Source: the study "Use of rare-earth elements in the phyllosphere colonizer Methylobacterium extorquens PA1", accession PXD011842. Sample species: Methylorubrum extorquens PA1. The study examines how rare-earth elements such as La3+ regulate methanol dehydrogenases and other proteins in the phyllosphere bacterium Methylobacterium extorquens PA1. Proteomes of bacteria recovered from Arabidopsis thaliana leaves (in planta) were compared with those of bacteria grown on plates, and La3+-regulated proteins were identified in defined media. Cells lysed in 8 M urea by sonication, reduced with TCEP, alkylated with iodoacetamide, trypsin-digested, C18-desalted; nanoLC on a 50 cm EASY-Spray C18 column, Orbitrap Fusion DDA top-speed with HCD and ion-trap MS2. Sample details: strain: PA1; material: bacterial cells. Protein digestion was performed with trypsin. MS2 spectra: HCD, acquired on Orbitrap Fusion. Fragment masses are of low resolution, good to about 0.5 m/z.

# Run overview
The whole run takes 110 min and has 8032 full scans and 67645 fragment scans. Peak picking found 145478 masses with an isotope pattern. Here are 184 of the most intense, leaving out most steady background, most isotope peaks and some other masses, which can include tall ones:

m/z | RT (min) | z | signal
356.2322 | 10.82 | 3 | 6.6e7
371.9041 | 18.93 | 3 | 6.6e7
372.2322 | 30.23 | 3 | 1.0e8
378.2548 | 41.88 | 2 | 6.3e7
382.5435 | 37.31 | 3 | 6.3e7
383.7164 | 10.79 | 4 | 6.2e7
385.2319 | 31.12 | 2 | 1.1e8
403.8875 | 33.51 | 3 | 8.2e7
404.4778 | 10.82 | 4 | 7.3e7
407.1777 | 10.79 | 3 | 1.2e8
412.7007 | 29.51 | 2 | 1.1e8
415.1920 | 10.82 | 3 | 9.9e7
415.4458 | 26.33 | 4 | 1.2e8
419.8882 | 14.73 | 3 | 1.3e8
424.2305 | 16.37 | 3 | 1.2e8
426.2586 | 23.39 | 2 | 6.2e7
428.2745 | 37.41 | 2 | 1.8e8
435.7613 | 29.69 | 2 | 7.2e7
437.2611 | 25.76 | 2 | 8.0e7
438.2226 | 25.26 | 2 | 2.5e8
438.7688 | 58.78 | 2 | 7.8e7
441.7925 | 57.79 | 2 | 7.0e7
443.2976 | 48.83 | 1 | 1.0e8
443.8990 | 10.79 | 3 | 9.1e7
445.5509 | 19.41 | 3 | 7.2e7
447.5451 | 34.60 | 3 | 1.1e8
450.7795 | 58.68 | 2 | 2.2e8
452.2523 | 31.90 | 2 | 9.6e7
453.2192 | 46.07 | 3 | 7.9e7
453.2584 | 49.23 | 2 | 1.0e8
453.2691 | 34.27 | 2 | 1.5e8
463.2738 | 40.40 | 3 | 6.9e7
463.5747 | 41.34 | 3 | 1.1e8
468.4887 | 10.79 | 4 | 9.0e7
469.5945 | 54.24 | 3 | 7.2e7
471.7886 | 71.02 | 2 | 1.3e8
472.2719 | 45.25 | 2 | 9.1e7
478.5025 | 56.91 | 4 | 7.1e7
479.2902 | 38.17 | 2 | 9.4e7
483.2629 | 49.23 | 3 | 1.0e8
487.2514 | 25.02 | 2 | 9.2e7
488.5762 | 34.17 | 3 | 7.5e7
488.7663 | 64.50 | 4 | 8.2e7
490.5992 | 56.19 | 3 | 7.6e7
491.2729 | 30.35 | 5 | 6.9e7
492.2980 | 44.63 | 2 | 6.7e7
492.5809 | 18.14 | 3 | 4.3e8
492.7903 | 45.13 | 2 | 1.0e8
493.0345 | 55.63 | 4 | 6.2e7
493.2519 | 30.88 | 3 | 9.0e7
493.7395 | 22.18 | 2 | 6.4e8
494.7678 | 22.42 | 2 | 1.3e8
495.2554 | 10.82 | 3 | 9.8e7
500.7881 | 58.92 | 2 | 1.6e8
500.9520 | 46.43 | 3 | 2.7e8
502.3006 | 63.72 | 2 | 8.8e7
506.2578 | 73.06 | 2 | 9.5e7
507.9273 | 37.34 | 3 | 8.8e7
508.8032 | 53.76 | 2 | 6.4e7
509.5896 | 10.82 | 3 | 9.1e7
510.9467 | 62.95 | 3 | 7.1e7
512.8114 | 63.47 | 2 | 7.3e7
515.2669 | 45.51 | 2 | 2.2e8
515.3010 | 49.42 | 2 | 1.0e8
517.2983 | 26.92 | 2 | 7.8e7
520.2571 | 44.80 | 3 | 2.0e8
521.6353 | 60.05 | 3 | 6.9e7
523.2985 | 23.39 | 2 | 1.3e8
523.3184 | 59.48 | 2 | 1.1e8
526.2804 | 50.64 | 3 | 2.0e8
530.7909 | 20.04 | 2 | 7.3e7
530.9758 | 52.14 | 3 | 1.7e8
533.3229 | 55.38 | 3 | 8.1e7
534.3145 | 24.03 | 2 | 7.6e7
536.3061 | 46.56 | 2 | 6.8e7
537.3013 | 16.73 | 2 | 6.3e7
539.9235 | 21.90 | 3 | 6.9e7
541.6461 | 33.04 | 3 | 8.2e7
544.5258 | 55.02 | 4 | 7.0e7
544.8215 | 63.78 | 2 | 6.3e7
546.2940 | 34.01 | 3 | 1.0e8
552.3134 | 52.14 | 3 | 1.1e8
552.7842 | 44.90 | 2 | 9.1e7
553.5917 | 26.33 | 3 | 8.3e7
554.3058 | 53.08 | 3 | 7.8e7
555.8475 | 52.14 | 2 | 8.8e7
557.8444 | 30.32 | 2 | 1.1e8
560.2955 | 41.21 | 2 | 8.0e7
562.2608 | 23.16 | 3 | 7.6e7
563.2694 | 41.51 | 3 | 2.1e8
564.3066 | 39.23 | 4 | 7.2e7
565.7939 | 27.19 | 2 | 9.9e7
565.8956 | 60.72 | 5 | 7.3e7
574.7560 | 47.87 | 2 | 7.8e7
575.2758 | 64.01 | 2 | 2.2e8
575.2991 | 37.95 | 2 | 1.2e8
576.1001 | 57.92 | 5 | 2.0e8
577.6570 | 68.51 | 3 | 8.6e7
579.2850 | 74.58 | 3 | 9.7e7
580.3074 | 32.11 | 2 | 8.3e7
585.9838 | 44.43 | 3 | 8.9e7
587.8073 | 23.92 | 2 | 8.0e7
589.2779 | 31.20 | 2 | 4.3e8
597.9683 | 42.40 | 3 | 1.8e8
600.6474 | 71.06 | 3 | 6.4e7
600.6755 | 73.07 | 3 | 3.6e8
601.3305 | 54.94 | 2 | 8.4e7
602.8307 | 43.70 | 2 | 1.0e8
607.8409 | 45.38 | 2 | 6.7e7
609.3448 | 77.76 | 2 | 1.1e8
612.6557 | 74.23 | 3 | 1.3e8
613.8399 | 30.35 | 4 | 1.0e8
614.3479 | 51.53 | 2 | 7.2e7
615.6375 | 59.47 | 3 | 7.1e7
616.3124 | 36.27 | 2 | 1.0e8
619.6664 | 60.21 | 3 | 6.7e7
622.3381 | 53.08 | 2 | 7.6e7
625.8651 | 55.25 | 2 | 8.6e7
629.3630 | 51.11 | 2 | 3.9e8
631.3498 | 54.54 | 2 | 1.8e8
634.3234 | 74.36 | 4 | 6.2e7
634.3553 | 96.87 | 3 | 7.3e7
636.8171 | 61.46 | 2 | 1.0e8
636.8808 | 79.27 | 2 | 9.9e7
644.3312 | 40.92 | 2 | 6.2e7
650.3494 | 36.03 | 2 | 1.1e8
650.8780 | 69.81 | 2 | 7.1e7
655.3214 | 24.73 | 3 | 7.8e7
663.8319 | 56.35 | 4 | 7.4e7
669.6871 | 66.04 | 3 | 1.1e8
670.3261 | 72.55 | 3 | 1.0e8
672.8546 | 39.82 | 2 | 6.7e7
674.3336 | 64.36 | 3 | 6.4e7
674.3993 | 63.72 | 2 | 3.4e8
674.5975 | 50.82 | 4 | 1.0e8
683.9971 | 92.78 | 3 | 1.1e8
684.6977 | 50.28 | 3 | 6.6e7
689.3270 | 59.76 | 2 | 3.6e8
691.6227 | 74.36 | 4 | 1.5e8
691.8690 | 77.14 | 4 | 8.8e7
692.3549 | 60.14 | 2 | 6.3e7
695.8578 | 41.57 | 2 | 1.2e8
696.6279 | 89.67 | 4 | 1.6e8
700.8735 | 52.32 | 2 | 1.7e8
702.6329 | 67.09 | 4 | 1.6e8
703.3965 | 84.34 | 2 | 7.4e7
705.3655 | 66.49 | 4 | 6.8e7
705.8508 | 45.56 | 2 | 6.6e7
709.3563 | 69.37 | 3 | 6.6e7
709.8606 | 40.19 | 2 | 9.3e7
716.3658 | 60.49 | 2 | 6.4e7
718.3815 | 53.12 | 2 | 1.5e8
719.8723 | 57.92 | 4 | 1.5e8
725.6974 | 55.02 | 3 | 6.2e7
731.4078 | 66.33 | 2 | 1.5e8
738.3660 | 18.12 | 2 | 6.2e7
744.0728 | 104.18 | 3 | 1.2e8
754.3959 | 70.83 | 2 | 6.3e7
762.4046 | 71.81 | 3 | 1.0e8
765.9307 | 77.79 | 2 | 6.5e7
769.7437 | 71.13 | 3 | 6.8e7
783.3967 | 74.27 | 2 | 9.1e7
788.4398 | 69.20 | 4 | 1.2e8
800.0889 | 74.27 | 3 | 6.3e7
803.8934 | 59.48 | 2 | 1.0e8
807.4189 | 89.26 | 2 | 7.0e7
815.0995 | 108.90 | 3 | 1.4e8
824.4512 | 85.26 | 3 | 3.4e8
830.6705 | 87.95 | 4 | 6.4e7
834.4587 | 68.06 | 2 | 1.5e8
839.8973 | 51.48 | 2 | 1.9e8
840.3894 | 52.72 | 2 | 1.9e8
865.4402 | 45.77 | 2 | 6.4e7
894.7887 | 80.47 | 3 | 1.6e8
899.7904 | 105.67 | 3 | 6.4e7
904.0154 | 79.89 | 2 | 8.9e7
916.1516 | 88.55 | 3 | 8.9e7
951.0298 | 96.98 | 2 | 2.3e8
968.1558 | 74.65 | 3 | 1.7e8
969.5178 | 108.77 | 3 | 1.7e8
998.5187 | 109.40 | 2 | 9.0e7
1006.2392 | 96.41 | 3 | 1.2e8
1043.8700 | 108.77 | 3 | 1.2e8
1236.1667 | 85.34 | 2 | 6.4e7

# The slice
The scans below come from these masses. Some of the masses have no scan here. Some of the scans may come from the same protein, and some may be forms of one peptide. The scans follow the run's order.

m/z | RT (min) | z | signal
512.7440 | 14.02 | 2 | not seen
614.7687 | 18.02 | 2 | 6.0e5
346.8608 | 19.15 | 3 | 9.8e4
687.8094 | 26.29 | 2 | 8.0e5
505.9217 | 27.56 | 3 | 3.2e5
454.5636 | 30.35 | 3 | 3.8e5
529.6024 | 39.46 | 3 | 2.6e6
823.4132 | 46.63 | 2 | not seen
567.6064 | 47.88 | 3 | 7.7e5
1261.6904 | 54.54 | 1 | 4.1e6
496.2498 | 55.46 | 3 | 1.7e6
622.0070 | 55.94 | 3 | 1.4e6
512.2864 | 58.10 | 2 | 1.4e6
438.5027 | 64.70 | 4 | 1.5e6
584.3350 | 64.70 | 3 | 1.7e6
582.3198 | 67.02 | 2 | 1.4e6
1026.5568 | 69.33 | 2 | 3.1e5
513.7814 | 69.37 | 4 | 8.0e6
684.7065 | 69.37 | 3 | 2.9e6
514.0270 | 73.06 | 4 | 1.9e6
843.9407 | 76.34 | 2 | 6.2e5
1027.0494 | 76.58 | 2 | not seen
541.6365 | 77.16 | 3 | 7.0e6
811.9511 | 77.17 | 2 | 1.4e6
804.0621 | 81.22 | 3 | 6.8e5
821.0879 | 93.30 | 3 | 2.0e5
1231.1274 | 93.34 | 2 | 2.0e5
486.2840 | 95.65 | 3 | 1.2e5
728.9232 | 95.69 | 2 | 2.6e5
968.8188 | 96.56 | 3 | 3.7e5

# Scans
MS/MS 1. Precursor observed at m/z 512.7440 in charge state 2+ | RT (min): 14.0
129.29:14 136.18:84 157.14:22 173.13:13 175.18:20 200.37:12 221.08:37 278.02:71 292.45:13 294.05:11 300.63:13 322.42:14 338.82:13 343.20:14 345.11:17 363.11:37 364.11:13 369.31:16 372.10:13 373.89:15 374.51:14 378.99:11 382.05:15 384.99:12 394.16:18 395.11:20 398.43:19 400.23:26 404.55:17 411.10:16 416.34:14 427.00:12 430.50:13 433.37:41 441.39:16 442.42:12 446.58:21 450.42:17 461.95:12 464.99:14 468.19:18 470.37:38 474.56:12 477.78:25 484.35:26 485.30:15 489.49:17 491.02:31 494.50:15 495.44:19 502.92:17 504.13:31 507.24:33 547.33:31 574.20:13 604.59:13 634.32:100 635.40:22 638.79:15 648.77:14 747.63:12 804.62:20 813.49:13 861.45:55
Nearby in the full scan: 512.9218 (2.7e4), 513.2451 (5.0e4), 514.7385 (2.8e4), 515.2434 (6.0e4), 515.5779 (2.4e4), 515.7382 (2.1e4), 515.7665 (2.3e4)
Ion assignments:
y1	175.18
y4	433.37
y5	547.33
y6	634.32
y9	861.45
b2	221.08
b3	278.02
y1-H2O	157.14
b6-H2O	574.20
precursor-H2O^2	504.13
y6 iso1	635.40
Best hit: YGGLSNNSGR
Confidence in the match: 0.99
Protein: Blue-light-activated histidine kinase (Mchl_0835, B7L0N0, Methylorubrum extorquens)

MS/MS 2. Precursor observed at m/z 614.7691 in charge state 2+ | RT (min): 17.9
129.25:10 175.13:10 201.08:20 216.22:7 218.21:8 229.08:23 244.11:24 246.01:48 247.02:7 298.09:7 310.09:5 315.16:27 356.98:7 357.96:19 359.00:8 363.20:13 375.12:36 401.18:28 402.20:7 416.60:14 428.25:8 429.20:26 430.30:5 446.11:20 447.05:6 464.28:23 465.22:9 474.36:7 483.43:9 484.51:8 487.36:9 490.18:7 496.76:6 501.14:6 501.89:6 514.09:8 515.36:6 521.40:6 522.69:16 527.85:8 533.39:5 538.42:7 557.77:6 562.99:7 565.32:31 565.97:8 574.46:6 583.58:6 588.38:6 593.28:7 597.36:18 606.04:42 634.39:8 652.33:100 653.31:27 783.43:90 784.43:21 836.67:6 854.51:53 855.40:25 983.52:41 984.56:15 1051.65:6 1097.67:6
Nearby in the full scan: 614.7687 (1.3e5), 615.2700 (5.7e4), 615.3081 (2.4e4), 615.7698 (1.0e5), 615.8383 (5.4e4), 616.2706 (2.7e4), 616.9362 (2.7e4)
Ion assignments:
y1	175.13
y3	363.20
y4	464.28
y5	565.32
y6	652.33
y7	783.43
y8	854.51
y9	983.52
b2	246.01
b3	375.12
b4	446.11
y6-H2O	634.39
y9-H2O^2	483.43
b2-NH3	229.08
b4-H2O	428.25
b4-NH3	429.20
a2	218.21
precursor-H2O^2	606.04
b4-NH3 iso1	430.30
b4 iso1	447.05
y4 iso1	465.22
y6 iso1	653.31
y7 iso1	784.43
y8 iso1	855.40
y9 iso1	984.56
Best hit: MNEAMSTTSTR
Confidence in the match: 0.99
Protein: non-specific serine/threonine protein kinase (TK0001_0273, A0A2N9AHP1, Methylorubrum extorquens)

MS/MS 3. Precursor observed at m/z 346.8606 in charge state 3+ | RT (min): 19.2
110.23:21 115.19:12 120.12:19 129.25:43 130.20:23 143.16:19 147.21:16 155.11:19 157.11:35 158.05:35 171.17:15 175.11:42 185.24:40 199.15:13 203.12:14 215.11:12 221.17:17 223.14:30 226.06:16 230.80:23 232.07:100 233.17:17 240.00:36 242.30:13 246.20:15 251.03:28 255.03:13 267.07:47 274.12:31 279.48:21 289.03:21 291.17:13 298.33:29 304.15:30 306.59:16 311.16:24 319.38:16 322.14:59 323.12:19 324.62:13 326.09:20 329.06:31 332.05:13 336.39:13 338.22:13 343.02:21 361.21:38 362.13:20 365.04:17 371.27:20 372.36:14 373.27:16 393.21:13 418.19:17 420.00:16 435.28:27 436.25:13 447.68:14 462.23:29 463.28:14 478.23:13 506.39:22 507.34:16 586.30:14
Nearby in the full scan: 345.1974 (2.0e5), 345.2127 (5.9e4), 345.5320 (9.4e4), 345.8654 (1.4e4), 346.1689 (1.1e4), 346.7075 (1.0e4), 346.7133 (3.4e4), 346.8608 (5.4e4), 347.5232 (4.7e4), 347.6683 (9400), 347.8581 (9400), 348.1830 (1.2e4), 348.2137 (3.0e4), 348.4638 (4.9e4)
Ion assignments:
y1	175.11
y2	232.07
y3	361.21
y4	462.23
y5^2	267.07
b2	185.24
b3	322.14
b4	435.28
b5	506.39
y2-NH3	215.11
b3-H2O	304.15
a2 or y1-H2O	157.11
Best hit: ALHIAATEGR
Confidence in the match: 0.99
Protein: histidine kinase (BK022_19405, A0A1S1NXG9, Methylorubrum extorquens)

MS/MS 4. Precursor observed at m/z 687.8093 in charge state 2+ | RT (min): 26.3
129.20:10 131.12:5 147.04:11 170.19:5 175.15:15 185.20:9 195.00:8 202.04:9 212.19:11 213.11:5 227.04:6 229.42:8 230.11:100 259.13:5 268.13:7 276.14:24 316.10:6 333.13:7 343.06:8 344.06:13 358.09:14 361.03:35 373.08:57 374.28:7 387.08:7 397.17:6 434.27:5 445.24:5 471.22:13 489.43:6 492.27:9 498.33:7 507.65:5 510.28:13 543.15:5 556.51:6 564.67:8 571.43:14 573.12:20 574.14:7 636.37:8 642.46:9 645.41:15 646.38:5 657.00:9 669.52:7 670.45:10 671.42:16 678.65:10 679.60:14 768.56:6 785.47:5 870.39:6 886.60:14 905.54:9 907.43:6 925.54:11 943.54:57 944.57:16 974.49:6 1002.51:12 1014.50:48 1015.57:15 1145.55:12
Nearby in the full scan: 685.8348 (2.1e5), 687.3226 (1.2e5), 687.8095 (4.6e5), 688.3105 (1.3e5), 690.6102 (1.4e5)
Ion assignments:
y1	147.04
y2	276.14
y3	373.08
y4	510.28
y6	785.47
y7	886.60
y8	943.54
y9	1014.50
y10	1145.55
b2	230.11
b3	361.03
b9	1002.51
y1-H2O	129.20
y2-NH3	259.13
y4-H2O	492.27
y8-H2O	925.54
b2-H2O	212.19
b3-H2O	343.06
b3-NH3	344.06
b5-H2O	471.22
a2	202.04
a3	333.13
a9	974.49
b6-NH3 or y10^2	573.12
precursor-H2O^2	678.65
y8 iso1	944.57
y9 iso1	1015.57
Best hit: DNMAGTQFHPEK
Confidence in the match: 0.99
Protein: Imidazole glycerol phosphate synthase subunit HisH (hisH, A0A2N9ARJ9, Methylorubrum extorquens)

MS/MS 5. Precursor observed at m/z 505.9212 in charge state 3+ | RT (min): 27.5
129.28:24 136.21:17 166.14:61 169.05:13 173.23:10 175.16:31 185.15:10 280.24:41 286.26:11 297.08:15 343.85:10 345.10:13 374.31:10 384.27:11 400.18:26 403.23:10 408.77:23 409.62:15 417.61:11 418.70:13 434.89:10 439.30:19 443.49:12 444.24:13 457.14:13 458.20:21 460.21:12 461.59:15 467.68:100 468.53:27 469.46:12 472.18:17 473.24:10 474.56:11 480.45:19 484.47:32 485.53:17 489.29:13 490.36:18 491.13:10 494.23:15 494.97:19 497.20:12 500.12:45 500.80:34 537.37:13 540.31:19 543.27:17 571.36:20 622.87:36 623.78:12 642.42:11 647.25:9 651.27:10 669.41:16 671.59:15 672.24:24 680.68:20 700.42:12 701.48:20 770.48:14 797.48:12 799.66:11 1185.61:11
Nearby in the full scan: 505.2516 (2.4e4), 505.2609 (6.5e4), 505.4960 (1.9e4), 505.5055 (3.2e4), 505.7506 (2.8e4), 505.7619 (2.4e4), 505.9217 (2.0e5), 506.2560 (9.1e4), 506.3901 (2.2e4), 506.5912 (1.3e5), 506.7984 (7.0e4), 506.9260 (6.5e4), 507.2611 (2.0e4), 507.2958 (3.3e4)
Ion assignments:
y1	175.16
y2^2	166.14
y3	460.21
y4^2	280.24
y6^2	408.77
y10^2	622.87
y11^3	467.68
b4	458.20
b5	571.36
b5^2	286.26
b6	700.42
b10	1185.61
b11^2	671.59
precursor-H2O^3	500.12
Best hit: DRDALEQEVERR
Confidence in the match: 0.99
Protein: Blue-light-activated histidine kinase (Mchl_0835, B7L0N0, Methylorubrum extorquens)

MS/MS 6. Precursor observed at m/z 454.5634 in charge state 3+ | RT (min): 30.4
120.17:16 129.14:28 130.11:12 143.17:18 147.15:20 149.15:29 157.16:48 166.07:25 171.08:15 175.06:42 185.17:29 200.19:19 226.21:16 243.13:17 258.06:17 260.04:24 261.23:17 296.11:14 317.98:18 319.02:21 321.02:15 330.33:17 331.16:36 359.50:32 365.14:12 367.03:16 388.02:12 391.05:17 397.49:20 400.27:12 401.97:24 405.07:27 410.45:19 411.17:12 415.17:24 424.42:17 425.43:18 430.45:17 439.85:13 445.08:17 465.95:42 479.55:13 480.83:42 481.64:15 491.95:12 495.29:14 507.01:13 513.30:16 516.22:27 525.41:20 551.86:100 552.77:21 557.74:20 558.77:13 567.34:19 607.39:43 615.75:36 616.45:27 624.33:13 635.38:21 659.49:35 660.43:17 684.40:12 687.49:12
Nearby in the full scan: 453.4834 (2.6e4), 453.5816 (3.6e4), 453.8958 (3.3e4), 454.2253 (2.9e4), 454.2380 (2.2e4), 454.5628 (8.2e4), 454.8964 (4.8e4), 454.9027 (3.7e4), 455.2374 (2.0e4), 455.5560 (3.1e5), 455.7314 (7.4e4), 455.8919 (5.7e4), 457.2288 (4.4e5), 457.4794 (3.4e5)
Ion assignments:
y1	175.06
y2	331.16
y7^2	415.17
y8^2	480.83
y10^2	551.86
y11^2	615.75
b2	260.04
Best hit: MQAAMQAAIDRR
Confidence in the match: 0.99
Protein: Blue-light-activated histidine kinase (Mchl_0835, B7L0N0, Methylorubrum extorquens)

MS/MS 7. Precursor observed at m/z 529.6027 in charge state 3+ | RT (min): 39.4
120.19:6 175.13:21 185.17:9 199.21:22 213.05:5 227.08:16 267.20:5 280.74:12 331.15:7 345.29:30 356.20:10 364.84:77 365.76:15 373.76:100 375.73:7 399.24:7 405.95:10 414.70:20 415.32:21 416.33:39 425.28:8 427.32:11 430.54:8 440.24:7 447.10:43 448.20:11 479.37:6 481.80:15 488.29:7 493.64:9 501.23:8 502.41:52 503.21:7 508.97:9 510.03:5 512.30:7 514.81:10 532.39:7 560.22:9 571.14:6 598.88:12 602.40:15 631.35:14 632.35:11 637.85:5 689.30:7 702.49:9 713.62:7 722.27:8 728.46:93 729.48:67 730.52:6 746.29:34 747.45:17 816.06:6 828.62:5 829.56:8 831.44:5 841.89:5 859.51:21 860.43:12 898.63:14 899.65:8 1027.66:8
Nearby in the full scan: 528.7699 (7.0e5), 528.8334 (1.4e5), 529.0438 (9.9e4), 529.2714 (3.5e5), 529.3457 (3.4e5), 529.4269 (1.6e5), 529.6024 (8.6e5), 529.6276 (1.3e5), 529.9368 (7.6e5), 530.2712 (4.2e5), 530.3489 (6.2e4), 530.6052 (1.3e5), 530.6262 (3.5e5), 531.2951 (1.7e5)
Ion assignments:
y1	175.13
y4	502.41
y5	631.35
y6	728.46
y8	898.63
y9	1027.66
y10^2	571.14
b4	447.10
b5	560.22
b5^2	280.74
b6	689.30
b6^2	345.29
b7	746.29
b7^2	373.76
b8	859.51
b8^2	430.54
y6^2 or b7-H2O^2	364.84
b4 iso1	448.20
y4 iso1	503.21
b7 iso1	747.45
b8 iso1	860.43
y8 iso1	899.65
Best hit: HGDHIEGIPEVVER
Confidence in the match: 0.99
Protein: Hydroxyacylglutathione hydrolase (gloB, B7KNY3, Methylorubrum extorquens)

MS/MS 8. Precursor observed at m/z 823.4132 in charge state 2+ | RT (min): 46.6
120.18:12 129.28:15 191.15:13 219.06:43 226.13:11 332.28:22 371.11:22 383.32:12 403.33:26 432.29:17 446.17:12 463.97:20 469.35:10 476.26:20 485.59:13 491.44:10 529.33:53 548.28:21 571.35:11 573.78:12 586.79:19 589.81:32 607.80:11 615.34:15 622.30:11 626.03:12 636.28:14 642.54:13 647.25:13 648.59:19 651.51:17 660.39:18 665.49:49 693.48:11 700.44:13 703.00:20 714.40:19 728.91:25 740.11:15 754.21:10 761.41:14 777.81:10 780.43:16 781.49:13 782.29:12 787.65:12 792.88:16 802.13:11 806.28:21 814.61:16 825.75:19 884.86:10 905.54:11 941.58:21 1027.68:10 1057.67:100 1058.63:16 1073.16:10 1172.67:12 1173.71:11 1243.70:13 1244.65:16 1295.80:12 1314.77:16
Ion assignments:
y3	432.29
y5	660.39
y9	1057.67
y9^2	529.33
y10	1172.67
y11	1243.70
y12	1314.77
b2	219.06
b3	332.28
b4	403.33
b6-H2O	571.35
a2	191.15
y13^2 or y6-NH3	714.40
precursor-H2O^2	814.61
y9 iso1	1058.63
Best hit: FALAADPDNADLKER
Confidence in the match: 0.99
Protein: Hydroxyacylglutathione hydrolase (gloB, B7KNY3, Methylorubrum extorquens)

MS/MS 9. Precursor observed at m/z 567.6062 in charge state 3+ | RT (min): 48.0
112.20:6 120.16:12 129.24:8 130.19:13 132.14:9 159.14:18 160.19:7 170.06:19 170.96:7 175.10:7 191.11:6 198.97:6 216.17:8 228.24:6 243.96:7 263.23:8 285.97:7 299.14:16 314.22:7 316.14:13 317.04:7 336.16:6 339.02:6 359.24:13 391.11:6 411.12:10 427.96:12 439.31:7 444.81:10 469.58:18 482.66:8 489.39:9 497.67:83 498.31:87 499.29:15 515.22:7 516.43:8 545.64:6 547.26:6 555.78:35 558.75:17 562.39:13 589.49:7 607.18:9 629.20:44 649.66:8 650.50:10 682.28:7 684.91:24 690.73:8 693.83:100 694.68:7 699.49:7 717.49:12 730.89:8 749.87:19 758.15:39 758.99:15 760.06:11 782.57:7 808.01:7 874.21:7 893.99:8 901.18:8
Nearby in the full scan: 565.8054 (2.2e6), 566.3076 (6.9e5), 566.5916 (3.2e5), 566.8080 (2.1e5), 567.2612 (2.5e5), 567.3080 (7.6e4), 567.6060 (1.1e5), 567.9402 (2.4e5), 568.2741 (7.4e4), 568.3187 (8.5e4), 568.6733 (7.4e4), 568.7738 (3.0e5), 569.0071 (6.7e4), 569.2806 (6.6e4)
Ion assignments:
y1	175.10
y3	359.24
y4	515.22
y8^2	469.58
y9^2	497.67
y10^2	555.78
y11^2	629.20
y12^2	693.83
y13^2	758.15
b2	316.14
F immonium	120.16
W immonium	159.14
Best hit: WEEFDGPPVERPSR
Confidence in the match: 0.99
Protein: Blue-light-activated histidine kinase (Mchl_0835, B7L0N0, Methylorubrum extorquens)

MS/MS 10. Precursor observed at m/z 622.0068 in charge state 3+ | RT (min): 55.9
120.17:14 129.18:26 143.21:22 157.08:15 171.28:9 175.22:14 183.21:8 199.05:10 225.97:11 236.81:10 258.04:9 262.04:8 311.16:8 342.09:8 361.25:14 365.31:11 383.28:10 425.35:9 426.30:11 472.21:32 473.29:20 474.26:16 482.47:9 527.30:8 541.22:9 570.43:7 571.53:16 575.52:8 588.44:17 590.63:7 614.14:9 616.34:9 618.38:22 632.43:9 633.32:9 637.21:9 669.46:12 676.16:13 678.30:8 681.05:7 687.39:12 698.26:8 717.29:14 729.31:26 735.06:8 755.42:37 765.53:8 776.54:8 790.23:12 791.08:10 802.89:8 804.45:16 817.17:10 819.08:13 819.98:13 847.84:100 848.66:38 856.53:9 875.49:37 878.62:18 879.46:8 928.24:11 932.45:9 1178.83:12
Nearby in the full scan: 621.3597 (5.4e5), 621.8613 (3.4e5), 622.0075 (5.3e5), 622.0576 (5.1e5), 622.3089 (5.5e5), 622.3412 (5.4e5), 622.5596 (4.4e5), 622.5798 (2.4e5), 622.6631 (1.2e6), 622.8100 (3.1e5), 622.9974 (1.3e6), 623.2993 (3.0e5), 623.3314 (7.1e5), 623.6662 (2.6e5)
Ion assignments:
y1	175.22
y5	575.52
y16^2	847.84
y17^2	875.49
b2	171.28
b8^2	361.25
b10^2	482.47
y1-H2O	157.08
y15-H2O^2	802.89
b4-H2O	311.16
b7-H2O	632.43
b15-H2O^2	765.53
a2	143.21
precursor-H2O^3	616.34
Best hit: IGASALHAELVRAEEAAR
Confidence in the match: 0.95
Protein: Deoxyribose-phosphate aldolase (deoC, A0AAX3WBZ7, Methylorubrum extorquens)

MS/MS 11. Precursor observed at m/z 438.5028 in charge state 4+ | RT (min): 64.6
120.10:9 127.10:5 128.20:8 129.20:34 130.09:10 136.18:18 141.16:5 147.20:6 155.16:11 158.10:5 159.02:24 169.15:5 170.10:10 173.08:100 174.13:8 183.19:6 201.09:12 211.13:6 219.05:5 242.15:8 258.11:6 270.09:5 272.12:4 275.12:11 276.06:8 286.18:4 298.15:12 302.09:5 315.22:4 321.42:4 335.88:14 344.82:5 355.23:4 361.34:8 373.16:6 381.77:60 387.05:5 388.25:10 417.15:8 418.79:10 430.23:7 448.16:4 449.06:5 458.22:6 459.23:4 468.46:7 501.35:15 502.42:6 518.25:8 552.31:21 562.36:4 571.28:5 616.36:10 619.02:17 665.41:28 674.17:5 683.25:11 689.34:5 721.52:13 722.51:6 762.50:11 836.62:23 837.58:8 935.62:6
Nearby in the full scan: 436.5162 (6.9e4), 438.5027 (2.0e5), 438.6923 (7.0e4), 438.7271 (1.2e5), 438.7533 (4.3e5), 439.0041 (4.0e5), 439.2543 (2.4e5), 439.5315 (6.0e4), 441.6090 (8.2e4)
Ion assignments:
y1	147.20
y2	275.12
y3	388.25
y4	501.35
y6	721.52
y6^2	361.34
y7^2	418.79
y8	935.62
y8^2	468.46
y11^2	619.02
y12^2	683.25
b2	201.09
b8^2	458.22
a2	173.08
F immonium	120.10
Y immonium	136.18
W immonium	159.02
y4 iso1	502.42
y6 iso1	722.51
Best hit: SLWKGPFVDGYLLKK
Confidence in the match: 0.99
Protein: Small ribosomal subunit protein uS19 (rpsS, A9W4Q5, Methylorubrum extorquens)

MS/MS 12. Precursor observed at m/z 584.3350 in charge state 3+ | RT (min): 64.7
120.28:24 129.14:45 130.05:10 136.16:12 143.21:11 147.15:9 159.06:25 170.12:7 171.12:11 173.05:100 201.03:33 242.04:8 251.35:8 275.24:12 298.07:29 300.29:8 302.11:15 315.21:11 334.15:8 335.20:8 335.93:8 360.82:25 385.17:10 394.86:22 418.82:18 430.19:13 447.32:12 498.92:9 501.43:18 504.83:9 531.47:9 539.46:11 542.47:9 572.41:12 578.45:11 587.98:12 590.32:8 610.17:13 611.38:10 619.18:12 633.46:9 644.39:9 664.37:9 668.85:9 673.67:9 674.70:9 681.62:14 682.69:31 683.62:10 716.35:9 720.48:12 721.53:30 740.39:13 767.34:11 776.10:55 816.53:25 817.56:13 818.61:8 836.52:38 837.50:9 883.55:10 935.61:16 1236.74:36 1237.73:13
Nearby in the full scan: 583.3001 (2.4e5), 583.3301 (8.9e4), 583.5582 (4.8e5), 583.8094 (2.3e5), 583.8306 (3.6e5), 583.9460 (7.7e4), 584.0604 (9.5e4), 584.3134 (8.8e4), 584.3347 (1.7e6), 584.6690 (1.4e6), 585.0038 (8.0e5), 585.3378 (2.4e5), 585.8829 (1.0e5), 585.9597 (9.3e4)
Same neutral mass as scan 11, at another charge and at about the same time. Recurring here: scan 11's b2, y1, y2, y4, y6, y7^2, y8 and y11^2.
Ion assignments:
y1	147.15
y2	275.24
y4	501.43
y4^2	251.35
y5	664.37
y6	721.53
y7	836.52
y7^2	418.82
y8	935.61
y10^2	590.32
y11	1236.74
y11^2	619.18
y13^2	776.10
b2	201.03
b5	572.41
b6^2	335.20
b7	816.53
b12^2	682.69
y1-H2O	129.14
a2	173.05
precursor-H2O^3	578.45
Y immonium	136.16
W immonium	159.06
b7 iso1	817.56
y7 iso1	837.50
y11 iso1	1237.73
Best hit: SLWKGPFVDGYLLKK
Confidence in the match: 0.99
Protein: Small ribosomal subunit protein uS19 (rpsS, A9W4Q5, Methylorubrum extorquens)

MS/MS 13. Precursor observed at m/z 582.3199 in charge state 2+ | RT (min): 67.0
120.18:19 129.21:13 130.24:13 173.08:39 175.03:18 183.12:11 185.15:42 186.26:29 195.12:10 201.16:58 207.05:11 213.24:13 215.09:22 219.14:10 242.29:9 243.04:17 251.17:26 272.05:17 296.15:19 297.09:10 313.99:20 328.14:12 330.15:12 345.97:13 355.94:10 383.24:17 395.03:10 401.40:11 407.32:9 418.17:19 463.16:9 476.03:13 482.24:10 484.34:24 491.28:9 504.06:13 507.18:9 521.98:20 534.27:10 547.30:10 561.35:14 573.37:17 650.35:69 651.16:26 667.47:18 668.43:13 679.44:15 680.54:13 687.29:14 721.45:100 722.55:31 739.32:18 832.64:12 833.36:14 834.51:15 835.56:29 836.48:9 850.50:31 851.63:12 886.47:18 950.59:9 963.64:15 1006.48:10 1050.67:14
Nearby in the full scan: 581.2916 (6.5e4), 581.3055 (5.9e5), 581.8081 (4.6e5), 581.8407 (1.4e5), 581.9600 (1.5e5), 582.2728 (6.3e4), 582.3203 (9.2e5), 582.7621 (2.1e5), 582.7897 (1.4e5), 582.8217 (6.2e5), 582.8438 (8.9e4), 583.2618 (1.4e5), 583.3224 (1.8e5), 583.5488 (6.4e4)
Ion assignments:
y3	407.32
y6	650.35
y7	721.45
y8	850.50
y9	963.64
y9^2	482.24
y10	1050.67
b2	201.16
y1-H2O	129.21
y2-H2O	242.29
b2-H2O	183.12
b3-H2O	296.15
b8-H2O	739.32
b9-H2O	886.47
a2	173.08
precursor-H2O^2	573.37
F immonium	120.18
y6 iso1	651.16
y7 iso1	722.55
y8 iso1	851.63
Best hit: LSLEAGADFIK
Confidence in the match: 0.99
Protein: Deoxyribose-phosphate aldolase (deoC, A0AAX3WBZ7, Methylorubrum extorquens)

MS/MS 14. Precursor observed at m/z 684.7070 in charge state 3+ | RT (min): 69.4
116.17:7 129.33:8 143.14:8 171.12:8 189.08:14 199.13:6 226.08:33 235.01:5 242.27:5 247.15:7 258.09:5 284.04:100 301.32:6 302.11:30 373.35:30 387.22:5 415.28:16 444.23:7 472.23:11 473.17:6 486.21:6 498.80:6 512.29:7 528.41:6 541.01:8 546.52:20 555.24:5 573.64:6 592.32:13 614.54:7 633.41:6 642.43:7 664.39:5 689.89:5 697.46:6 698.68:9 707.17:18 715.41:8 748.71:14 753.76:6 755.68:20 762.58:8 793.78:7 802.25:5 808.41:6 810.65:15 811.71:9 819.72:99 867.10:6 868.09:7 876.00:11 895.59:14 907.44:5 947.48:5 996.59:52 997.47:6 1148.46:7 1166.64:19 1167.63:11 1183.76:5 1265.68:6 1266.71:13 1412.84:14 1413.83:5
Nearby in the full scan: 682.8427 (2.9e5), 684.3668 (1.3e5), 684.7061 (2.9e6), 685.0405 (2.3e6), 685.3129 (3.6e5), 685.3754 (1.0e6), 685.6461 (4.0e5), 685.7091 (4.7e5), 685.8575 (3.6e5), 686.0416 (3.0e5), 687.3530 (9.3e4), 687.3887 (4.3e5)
Ion assignments:
y2	284.04
y5	592.32
y8	895.59
y9	996.59
y9^2	498.80
y10^2	555.24
y11	1166.64
y12	1265.68
y12^2	633.41
y13	1412.84
y13^2	707.17
y15^2	819.72
b2	189.08
b3	302.11
b4	415.28
b5	512.29
b9^2	472.23
y10-H2O^2	546.52
y15-H2O^2	810.65
y16-H2O^2	867.10
b2-H2O or y3^2	171.12
y16^2 or b17-H2O^2	876.00
y9 iso1	997.47
y11 iso1	1167.63
y13 iso1	1413.83
Best hit: STILPQFVGITFGVHNGHK
Confidence in the match: 0.99
Protein: Small ribosomal subunit protein uS19 (rpsS, A9W4Q5, Methylorubrum extorquens)

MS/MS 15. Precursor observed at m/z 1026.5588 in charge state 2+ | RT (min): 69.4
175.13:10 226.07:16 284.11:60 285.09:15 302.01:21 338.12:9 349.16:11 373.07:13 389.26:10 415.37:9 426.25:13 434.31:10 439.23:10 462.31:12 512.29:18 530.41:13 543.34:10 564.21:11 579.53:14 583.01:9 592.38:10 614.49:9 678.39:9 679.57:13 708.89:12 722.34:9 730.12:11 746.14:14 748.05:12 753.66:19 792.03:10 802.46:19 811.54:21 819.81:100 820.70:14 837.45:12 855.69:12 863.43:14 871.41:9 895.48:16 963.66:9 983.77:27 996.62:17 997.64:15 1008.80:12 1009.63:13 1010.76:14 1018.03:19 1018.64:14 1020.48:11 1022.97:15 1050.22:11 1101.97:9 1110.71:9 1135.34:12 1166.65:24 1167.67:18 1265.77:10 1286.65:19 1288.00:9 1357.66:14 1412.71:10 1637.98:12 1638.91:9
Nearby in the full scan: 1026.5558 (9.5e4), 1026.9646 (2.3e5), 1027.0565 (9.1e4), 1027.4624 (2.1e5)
The same neutral mass as scan 14, in a different charge state and at about the same time. Recurring here: scan 14's y2, y5, y8, y9, y11, y12, y13 and y15^2.
Ion assignments:
y2	284.11
y5	592.38
y8	895.48
y9	996.62
y11	1166.65
y12	1265.77
y13	1412.71
y15	1637.98
y15^2	819.81
b3	302.01
b4	415.37
b5	512.29
b12-H2O	1286.65
y11 iso1	1167.67
y15 iso1	1638.91
Best hit: STILPQFVGITFGVHNGHK
Confidence in the match: 0.99
Protein: Small ribosomal subunit protein uS19 (rpsS, A9W4Q5, Methylorubrum extorquens)

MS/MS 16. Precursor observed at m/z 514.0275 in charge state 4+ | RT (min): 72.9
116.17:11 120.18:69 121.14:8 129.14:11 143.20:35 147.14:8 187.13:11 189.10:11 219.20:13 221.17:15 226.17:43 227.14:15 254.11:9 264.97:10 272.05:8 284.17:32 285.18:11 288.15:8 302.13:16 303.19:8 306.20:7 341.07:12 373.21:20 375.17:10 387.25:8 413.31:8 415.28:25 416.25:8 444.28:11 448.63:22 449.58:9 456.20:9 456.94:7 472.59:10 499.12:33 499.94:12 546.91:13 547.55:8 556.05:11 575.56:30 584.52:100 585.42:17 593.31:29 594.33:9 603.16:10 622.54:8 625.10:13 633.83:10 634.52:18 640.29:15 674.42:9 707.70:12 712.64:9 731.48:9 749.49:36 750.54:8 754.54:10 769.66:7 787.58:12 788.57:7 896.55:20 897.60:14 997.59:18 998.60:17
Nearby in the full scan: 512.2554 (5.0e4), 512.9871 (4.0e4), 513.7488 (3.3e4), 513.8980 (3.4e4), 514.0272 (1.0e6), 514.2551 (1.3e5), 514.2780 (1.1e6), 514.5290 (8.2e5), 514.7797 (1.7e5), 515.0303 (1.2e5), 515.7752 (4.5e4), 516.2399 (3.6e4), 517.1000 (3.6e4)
Relative to scan 15, this peptide measures about 0.98 Da heavier. Shared peaks include scan 15's b3, b4 and y2.
Ion assignments:
y1	147.14
y2	284.17
y3	341.07
y4	456.20
y5	593.31
y7	749.49
y7^2	375.17
y8	896.55
y9	997.59
y9^2	499.12
y10^2	556.05
y11^2	584.52
y12^2	633.83
y13^2	707.70
b2	189.10
b3	302.13
b4	415.28
b6	640.29
b7	787.58
b9^2	472.59
y1-H2O	129.14
y6-H2O	674.42
a4	387.25
y17^3 or b6-H2O	622.54
F immonium	120.18
b4 iso1	416.25
y5 iso1	594.33
y7 iso1	750.54
b7 iso1	788.57
y8 iso1	897.60
Best hit: STILPQFVGITFGVHN[Deamidated]GHK
Confidence in the match: 0.95
Protein: Small ribosomal subunit protein uS19 (rpsS, A9W4Q5, Methylorubrum extorquens)

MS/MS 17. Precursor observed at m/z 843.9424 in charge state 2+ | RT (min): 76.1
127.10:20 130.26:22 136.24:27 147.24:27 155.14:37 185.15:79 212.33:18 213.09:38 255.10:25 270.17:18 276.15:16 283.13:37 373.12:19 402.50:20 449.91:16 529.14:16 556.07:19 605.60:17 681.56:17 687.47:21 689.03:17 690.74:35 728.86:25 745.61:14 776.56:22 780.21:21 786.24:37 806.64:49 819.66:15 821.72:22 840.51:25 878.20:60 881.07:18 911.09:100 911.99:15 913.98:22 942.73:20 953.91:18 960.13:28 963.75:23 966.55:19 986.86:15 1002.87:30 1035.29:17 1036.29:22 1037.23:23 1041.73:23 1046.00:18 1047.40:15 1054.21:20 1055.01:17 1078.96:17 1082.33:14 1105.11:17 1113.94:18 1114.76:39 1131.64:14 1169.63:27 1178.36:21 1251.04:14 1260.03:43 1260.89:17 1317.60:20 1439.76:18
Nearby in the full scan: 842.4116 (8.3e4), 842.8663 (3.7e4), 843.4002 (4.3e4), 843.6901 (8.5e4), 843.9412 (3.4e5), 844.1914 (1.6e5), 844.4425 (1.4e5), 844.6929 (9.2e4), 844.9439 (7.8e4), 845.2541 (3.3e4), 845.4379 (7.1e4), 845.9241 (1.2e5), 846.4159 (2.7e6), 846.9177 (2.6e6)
Ion assignments: nothing assigned
Best hit: none found

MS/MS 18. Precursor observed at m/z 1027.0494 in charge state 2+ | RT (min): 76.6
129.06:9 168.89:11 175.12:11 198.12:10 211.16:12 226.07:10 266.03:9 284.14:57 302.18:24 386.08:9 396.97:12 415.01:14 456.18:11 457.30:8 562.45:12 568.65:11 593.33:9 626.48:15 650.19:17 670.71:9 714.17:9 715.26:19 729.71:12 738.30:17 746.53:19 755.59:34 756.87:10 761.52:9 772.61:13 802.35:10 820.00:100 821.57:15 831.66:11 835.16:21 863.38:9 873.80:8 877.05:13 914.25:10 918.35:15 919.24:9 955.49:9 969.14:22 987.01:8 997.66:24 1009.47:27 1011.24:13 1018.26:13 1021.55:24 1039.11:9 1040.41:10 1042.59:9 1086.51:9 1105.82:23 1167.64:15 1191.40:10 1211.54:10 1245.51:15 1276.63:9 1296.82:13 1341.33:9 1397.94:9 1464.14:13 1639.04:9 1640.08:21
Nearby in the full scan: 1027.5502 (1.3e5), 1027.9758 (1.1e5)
Ion assignments: nothing assigned
Best hit: unassigned

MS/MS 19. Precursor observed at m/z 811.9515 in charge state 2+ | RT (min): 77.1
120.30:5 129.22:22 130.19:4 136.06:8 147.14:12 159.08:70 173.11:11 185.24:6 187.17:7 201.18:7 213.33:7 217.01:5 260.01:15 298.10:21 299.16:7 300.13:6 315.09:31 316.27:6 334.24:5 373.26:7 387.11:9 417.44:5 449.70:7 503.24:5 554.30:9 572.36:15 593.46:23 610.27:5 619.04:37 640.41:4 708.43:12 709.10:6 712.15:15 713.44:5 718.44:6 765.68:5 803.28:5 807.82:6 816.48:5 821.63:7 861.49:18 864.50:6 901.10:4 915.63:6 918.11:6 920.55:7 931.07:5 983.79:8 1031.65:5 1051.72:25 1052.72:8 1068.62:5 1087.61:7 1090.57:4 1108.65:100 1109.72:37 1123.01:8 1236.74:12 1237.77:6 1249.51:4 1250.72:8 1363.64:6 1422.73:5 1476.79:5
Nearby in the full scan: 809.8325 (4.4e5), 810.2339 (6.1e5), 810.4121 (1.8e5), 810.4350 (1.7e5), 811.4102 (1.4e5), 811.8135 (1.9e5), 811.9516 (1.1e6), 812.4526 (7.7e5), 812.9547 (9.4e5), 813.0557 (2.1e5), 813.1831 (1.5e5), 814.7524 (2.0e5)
Compared with scan 11, the neutral mass is about 128.09 Da lighter. Shared peaks include that scan's b2 and y1. Shifted by that mass, divided by the ion's charge: scan 11's y4 to 373.26 (y3 here), y6 to 593.46 (y5 here), y12^2 to 619.04 (y11^2 here).
Ion assignments:
y1	147.14
y3	373.26
y5	593.46
y6	708.43
y9	1051.72
y10	1108.65
y11	1236.74
y11^2	619.04
y12	1422.73
y12^2	712.15
b2	201.18
b3	387.11
b5	572.36
b7	816.48
b8	915.63
b10	1087.61
b11	1250.72
b12	1363.64
b13	1476.79
y1-H2O	129.22
y10-H2O	1090.57
b5-H2O	554.30
a2	173.11
Y immonium	136.06
W immonium	159.08
y9 iso1	1052.72
y10 iso1	1109.72
y11 iso1	1237.77
Best hit: SLWKGPFVDGYLLK
Confidence in the match: 0.99
Protein: Small ribosomal subunit protein uS19 (rpsS, A9W4Q5, Methylorubrum extorquens)

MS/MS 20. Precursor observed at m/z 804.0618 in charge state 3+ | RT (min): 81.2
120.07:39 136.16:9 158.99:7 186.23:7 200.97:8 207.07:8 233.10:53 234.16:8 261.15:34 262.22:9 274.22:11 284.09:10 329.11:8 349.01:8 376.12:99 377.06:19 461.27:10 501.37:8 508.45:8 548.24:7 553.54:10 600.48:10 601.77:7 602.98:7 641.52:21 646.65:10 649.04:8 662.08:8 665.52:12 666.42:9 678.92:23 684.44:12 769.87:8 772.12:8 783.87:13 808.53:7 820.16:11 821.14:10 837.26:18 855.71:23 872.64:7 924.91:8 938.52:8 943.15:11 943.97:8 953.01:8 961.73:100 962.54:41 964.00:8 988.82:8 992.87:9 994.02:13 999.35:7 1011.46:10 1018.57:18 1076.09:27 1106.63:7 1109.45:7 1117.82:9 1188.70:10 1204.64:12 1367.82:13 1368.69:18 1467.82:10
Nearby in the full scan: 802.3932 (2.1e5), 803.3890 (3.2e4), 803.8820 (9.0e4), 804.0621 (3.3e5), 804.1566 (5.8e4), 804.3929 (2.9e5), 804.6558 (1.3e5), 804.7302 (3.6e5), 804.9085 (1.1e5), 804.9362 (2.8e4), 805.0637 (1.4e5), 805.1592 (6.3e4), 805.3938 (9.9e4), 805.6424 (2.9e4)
Ion assignments:
y7	808.53
y11	1204.64
y11^2	602.98
y12	1367.82
y12^2	684.44
y14^2	769.87
y15^2	820.16
y16^2	855.71
y18^2	961.73
y18^3	641.52
b2	261.15
b3	376.12
y3-NH3	329.11
b11-H2O	1188.70
a2	233.10
a4	461.27
F immonium	120.07
Y immonium	136.16
b3 iso1	377.06
Best hit: FLDLPDATAVYSGHDYVLSNGR
Confidence in the match: 0.90
Protein: Hydroxyacylglutathione hydrolase (gloB, B7KNY3, Methylorubrum extorquens)

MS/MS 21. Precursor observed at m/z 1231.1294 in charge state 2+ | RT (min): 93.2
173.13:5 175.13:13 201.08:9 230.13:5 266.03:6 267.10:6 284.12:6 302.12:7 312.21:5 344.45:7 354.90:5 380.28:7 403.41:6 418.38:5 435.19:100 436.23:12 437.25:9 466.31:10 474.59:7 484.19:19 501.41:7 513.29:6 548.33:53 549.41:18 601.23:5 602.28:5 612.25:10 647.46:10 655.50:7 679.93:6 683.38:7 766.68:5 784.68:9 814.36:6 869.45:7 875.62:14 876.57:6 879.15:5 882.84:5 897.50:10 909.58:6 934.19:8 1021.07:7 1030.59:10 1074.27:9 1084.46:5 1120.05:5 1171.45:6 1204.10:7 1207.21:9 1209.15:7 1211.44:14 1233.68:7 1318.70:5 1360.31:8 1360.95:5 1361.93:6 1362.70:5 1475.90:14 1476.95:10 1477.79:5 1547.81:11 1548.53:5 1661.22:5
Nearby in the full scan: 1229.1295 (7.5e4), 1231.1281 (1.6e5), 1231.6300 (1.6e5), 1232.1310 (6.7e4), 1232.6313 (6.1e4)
Ion assignments:
y1	175.13
y3	435.19
y4	548.33
y5	647.46
y7	875.62
y13	1475.90
b2	201.08
b5-H2O	484.19
b6-H2O	612.25
b7-H2O	683.38
b9-H2O	897.50
b11-NH3	1084.46
b13-H2O	1211.44
a2	173.13
a6	602.28
y3 iso1	436.23
y4 iso1	549.41
y7 iso1	876.57
y13 iso1	1476.95
Best hit: TVAETQATLADGADEIDLVLPYR
Confidence in the match: 0.90
Protein: a variant or close relative of Deoxyribose-phosphate aldolase (deoC, A0AAX3WBZ7, Methylorubrum extorquens)

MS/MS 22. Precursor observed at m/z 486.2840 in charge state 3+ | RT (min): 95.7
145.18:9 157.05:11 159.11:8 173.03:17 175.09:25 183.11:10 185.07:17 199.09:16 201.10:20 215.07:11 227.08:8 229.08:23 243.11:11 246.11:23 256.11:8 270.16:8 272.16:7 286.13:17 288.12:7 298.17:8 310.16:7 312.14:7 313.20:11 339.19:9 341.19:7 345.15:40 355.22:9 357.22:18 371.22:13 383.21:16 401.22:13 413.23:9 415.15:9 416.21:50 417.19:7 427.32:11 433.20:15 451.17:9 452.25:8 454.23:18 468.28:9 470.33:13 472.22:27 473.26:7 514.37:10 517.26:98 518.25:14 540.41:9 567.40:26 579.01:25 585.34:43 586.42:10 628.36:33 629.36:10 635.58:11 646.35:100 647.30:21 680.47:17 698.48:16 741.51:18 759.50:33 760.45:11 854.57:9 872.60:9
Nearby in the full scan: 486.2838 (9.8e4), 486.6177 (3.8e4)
Ion assignments:
y1	175.09
y2	246.11
y3	345.15
y4	416.21
y5	517.26
y6	646.35
y7	759.50
y8	872.60
y9^2	472.22
b2	229.08
b4	401.22
b6	585.34
y1-H2O	157.05
y6-H2O	628.36
b3-H2O	312.14
b4-H2O	383.21
a2	201.10
y4 iso1	417.19
y5 iso1	518.25
b6 iso1	586.42
y6-H2O iso1	629.36
y6 iso1	647.30
y7 iso1	760.45
Best hit: LDTALALLETAVAR
Confidence in the match: 0.99
Protein: DUF4164 domain-containing protein (KEC54_13285, A0A2N9ARW4, Methylorubrum extorquens)

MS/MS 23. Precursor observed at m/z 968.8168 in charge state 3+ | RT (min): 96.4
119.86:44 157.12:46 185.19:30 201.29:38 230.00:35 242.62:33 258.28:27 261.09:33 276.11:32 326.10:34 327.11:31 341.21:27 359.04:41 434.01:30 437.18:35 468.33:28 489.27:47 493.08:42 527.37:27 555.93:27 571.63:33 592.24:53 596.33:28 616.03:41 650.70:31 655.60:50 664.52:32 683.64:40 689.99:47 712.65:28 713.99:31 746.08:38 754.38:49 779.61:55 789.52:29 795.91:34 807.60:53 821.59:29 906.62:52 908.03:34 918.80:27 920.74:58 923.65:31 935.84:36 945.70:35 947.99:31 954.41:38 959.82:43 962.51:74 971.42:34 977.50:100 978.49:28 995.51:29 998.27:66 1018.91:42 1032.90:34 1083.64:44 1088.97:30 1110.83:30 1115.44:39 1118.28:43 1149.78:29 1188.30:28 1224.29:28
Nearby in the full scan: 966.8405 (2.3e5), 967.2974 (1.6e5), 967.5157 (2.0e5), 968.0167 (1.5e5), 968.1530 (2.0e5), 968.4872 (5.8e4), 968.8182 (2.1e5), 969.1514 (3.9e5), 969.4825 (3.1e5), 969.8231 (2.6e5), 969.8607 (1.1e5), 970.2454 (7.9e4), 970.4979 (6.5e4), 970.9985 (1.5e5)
Ion assignments:
y2	276.11
y6	807.60
y7	906.62
y8	977.50
y10	1149.78
b3	341.21
b6	664.52
b7	779.61
b13^2	712.65
y2-H2O	258.28
y6-H2O	789.52
y8 iso1	978.49
Best hit: RALPLLDLTDLSDAC[Carbamidomethyl]TTAAVEELC[Carbamidomethyl]EK
Confidence in the match: 0.90
Protein: Deoxyribose-phosphate aldolase (deoC, A0AAX3WBZ7, Methylorubrum extorquens)

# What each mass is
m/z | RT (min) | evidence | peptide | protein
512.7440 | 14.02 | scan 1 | YGGLSNNSGR | Blue-light-activated histidine kinase (B7L0N0)
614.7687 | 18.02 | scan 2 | MNEAMSTTSTR | non-specific serine/threonine protein kinase (A0A2N9AHP1)
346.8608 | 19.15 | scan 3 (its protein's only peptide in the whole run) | ALHIAATEGR | histidine kinase (A0A1S1NXG9) (rests on one peptide)
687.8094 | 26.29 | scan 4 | DNMAGTQFHPEK | hisH
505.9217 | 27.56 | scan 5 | DRDALEQEVERR | Blue-light-activated histidine kinase (B7L0N0)
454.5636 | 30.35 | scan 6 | MQAAMQAAIDRR | Blue-light-activated histidine kinase (B7L0N0)
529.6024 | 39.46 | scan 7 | HGDHIEGIPEVVER | gloB
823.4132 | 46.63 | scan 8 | FALAADPDNADLKER | gloB
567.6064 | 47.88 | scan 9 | WEEFDGPPVERPSR | Blue-light-activated histidine kinase (B7L0N0)
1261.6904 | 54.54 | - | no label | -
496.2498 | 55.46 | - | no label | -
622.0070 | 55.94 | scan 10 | IGASALHAELVRAEEAAR | deoC
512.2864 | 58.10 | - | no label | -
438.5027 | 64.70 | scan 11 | SLWKGPFVDGYLLKK | rpsS
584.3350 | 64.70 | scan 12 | SLWKGPFVDGYLLKK | rpsS
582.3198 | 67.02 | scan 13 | LSLEAGADFIK | deoC
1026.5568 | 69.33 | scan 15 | STILPQFVGITFGVHNGHK | rpsS
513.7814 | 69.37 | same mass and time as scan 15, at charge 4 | STILPQFVGITFGVHNGHK | rpsS
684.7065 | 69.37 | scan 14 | STILPQFVGITFGVHNGHK | rpsS
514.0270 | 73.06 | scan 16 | STILPQFVGITFGVHN[Deamidated]GHK | rpsS
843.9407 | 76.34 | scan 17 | no label | -
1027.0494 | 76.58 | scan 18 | no label | -
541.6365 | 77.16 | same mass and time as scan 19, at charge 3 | SLWKGPFVDGYLLK | rpsS
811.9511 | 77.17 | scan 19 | SLWKGPFVDGYLLK | rpsS
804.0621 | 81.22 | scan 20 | FLDLPDATAVYSGHDYVLSNGR | gloB
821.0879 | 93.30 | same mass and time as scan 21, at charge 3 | TVAETQATLADGADEIDLVLPYR | a variant or close relative of deoC
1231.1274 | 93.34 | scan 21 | TVAETQATLADGADEIDLVLPYR | a variant or close relative of deoC
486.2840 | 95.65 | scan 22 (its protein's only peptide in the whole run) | LDTALALLETAVAR | DUF4164 domain-containing protein (A0A2N9ARW4) (rests on one peptide)
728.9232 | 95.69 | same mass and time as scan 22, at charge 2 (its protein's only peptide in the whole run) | LDTALALLETAVAR | DUF4164 domain-containing protein (A0A2N9ARW4) (rests on one peptide)
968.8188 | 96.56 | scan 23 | RALPLLDLTDLSDAC[Carbamidomethyl]TTAAVEELC[Carbamidomethyl]EK | deoC

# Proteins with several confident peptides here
- Scans 1, 5, 6 and 9: 4 peptides of Blue-light-activated histidine kinase (Mchl_0835, B7L0N0, Methylorubrum extorquens). These scans cover residues 149-160, 227-238, 404-413 and 432-445 of its 488 residues.
- Scans 7, 8 and 20: 3 peptides of Hydroxyacylglutathione hydrolase (gloB, B7KNY3, Methylorubrum extorquens). These scans cover residues 61-74 and 161-197 of its 259 residues.
- Scans 10, 13, 21 and 23: 4 peptides of Deoxyribose-phosphate aldolase (deoC, A0AAX3WBZ7, Methylorubrum extorquens) or of its close relatives.
- Scans 11, 12, 14, 15, 16 and 19: 3 peptides of Small ribosomal subunit protein uS19 (rpsS, A9W4Q5, Methylorubrum extorquens). These scans cover residues 4-18 and 38-56 of its 92 residues.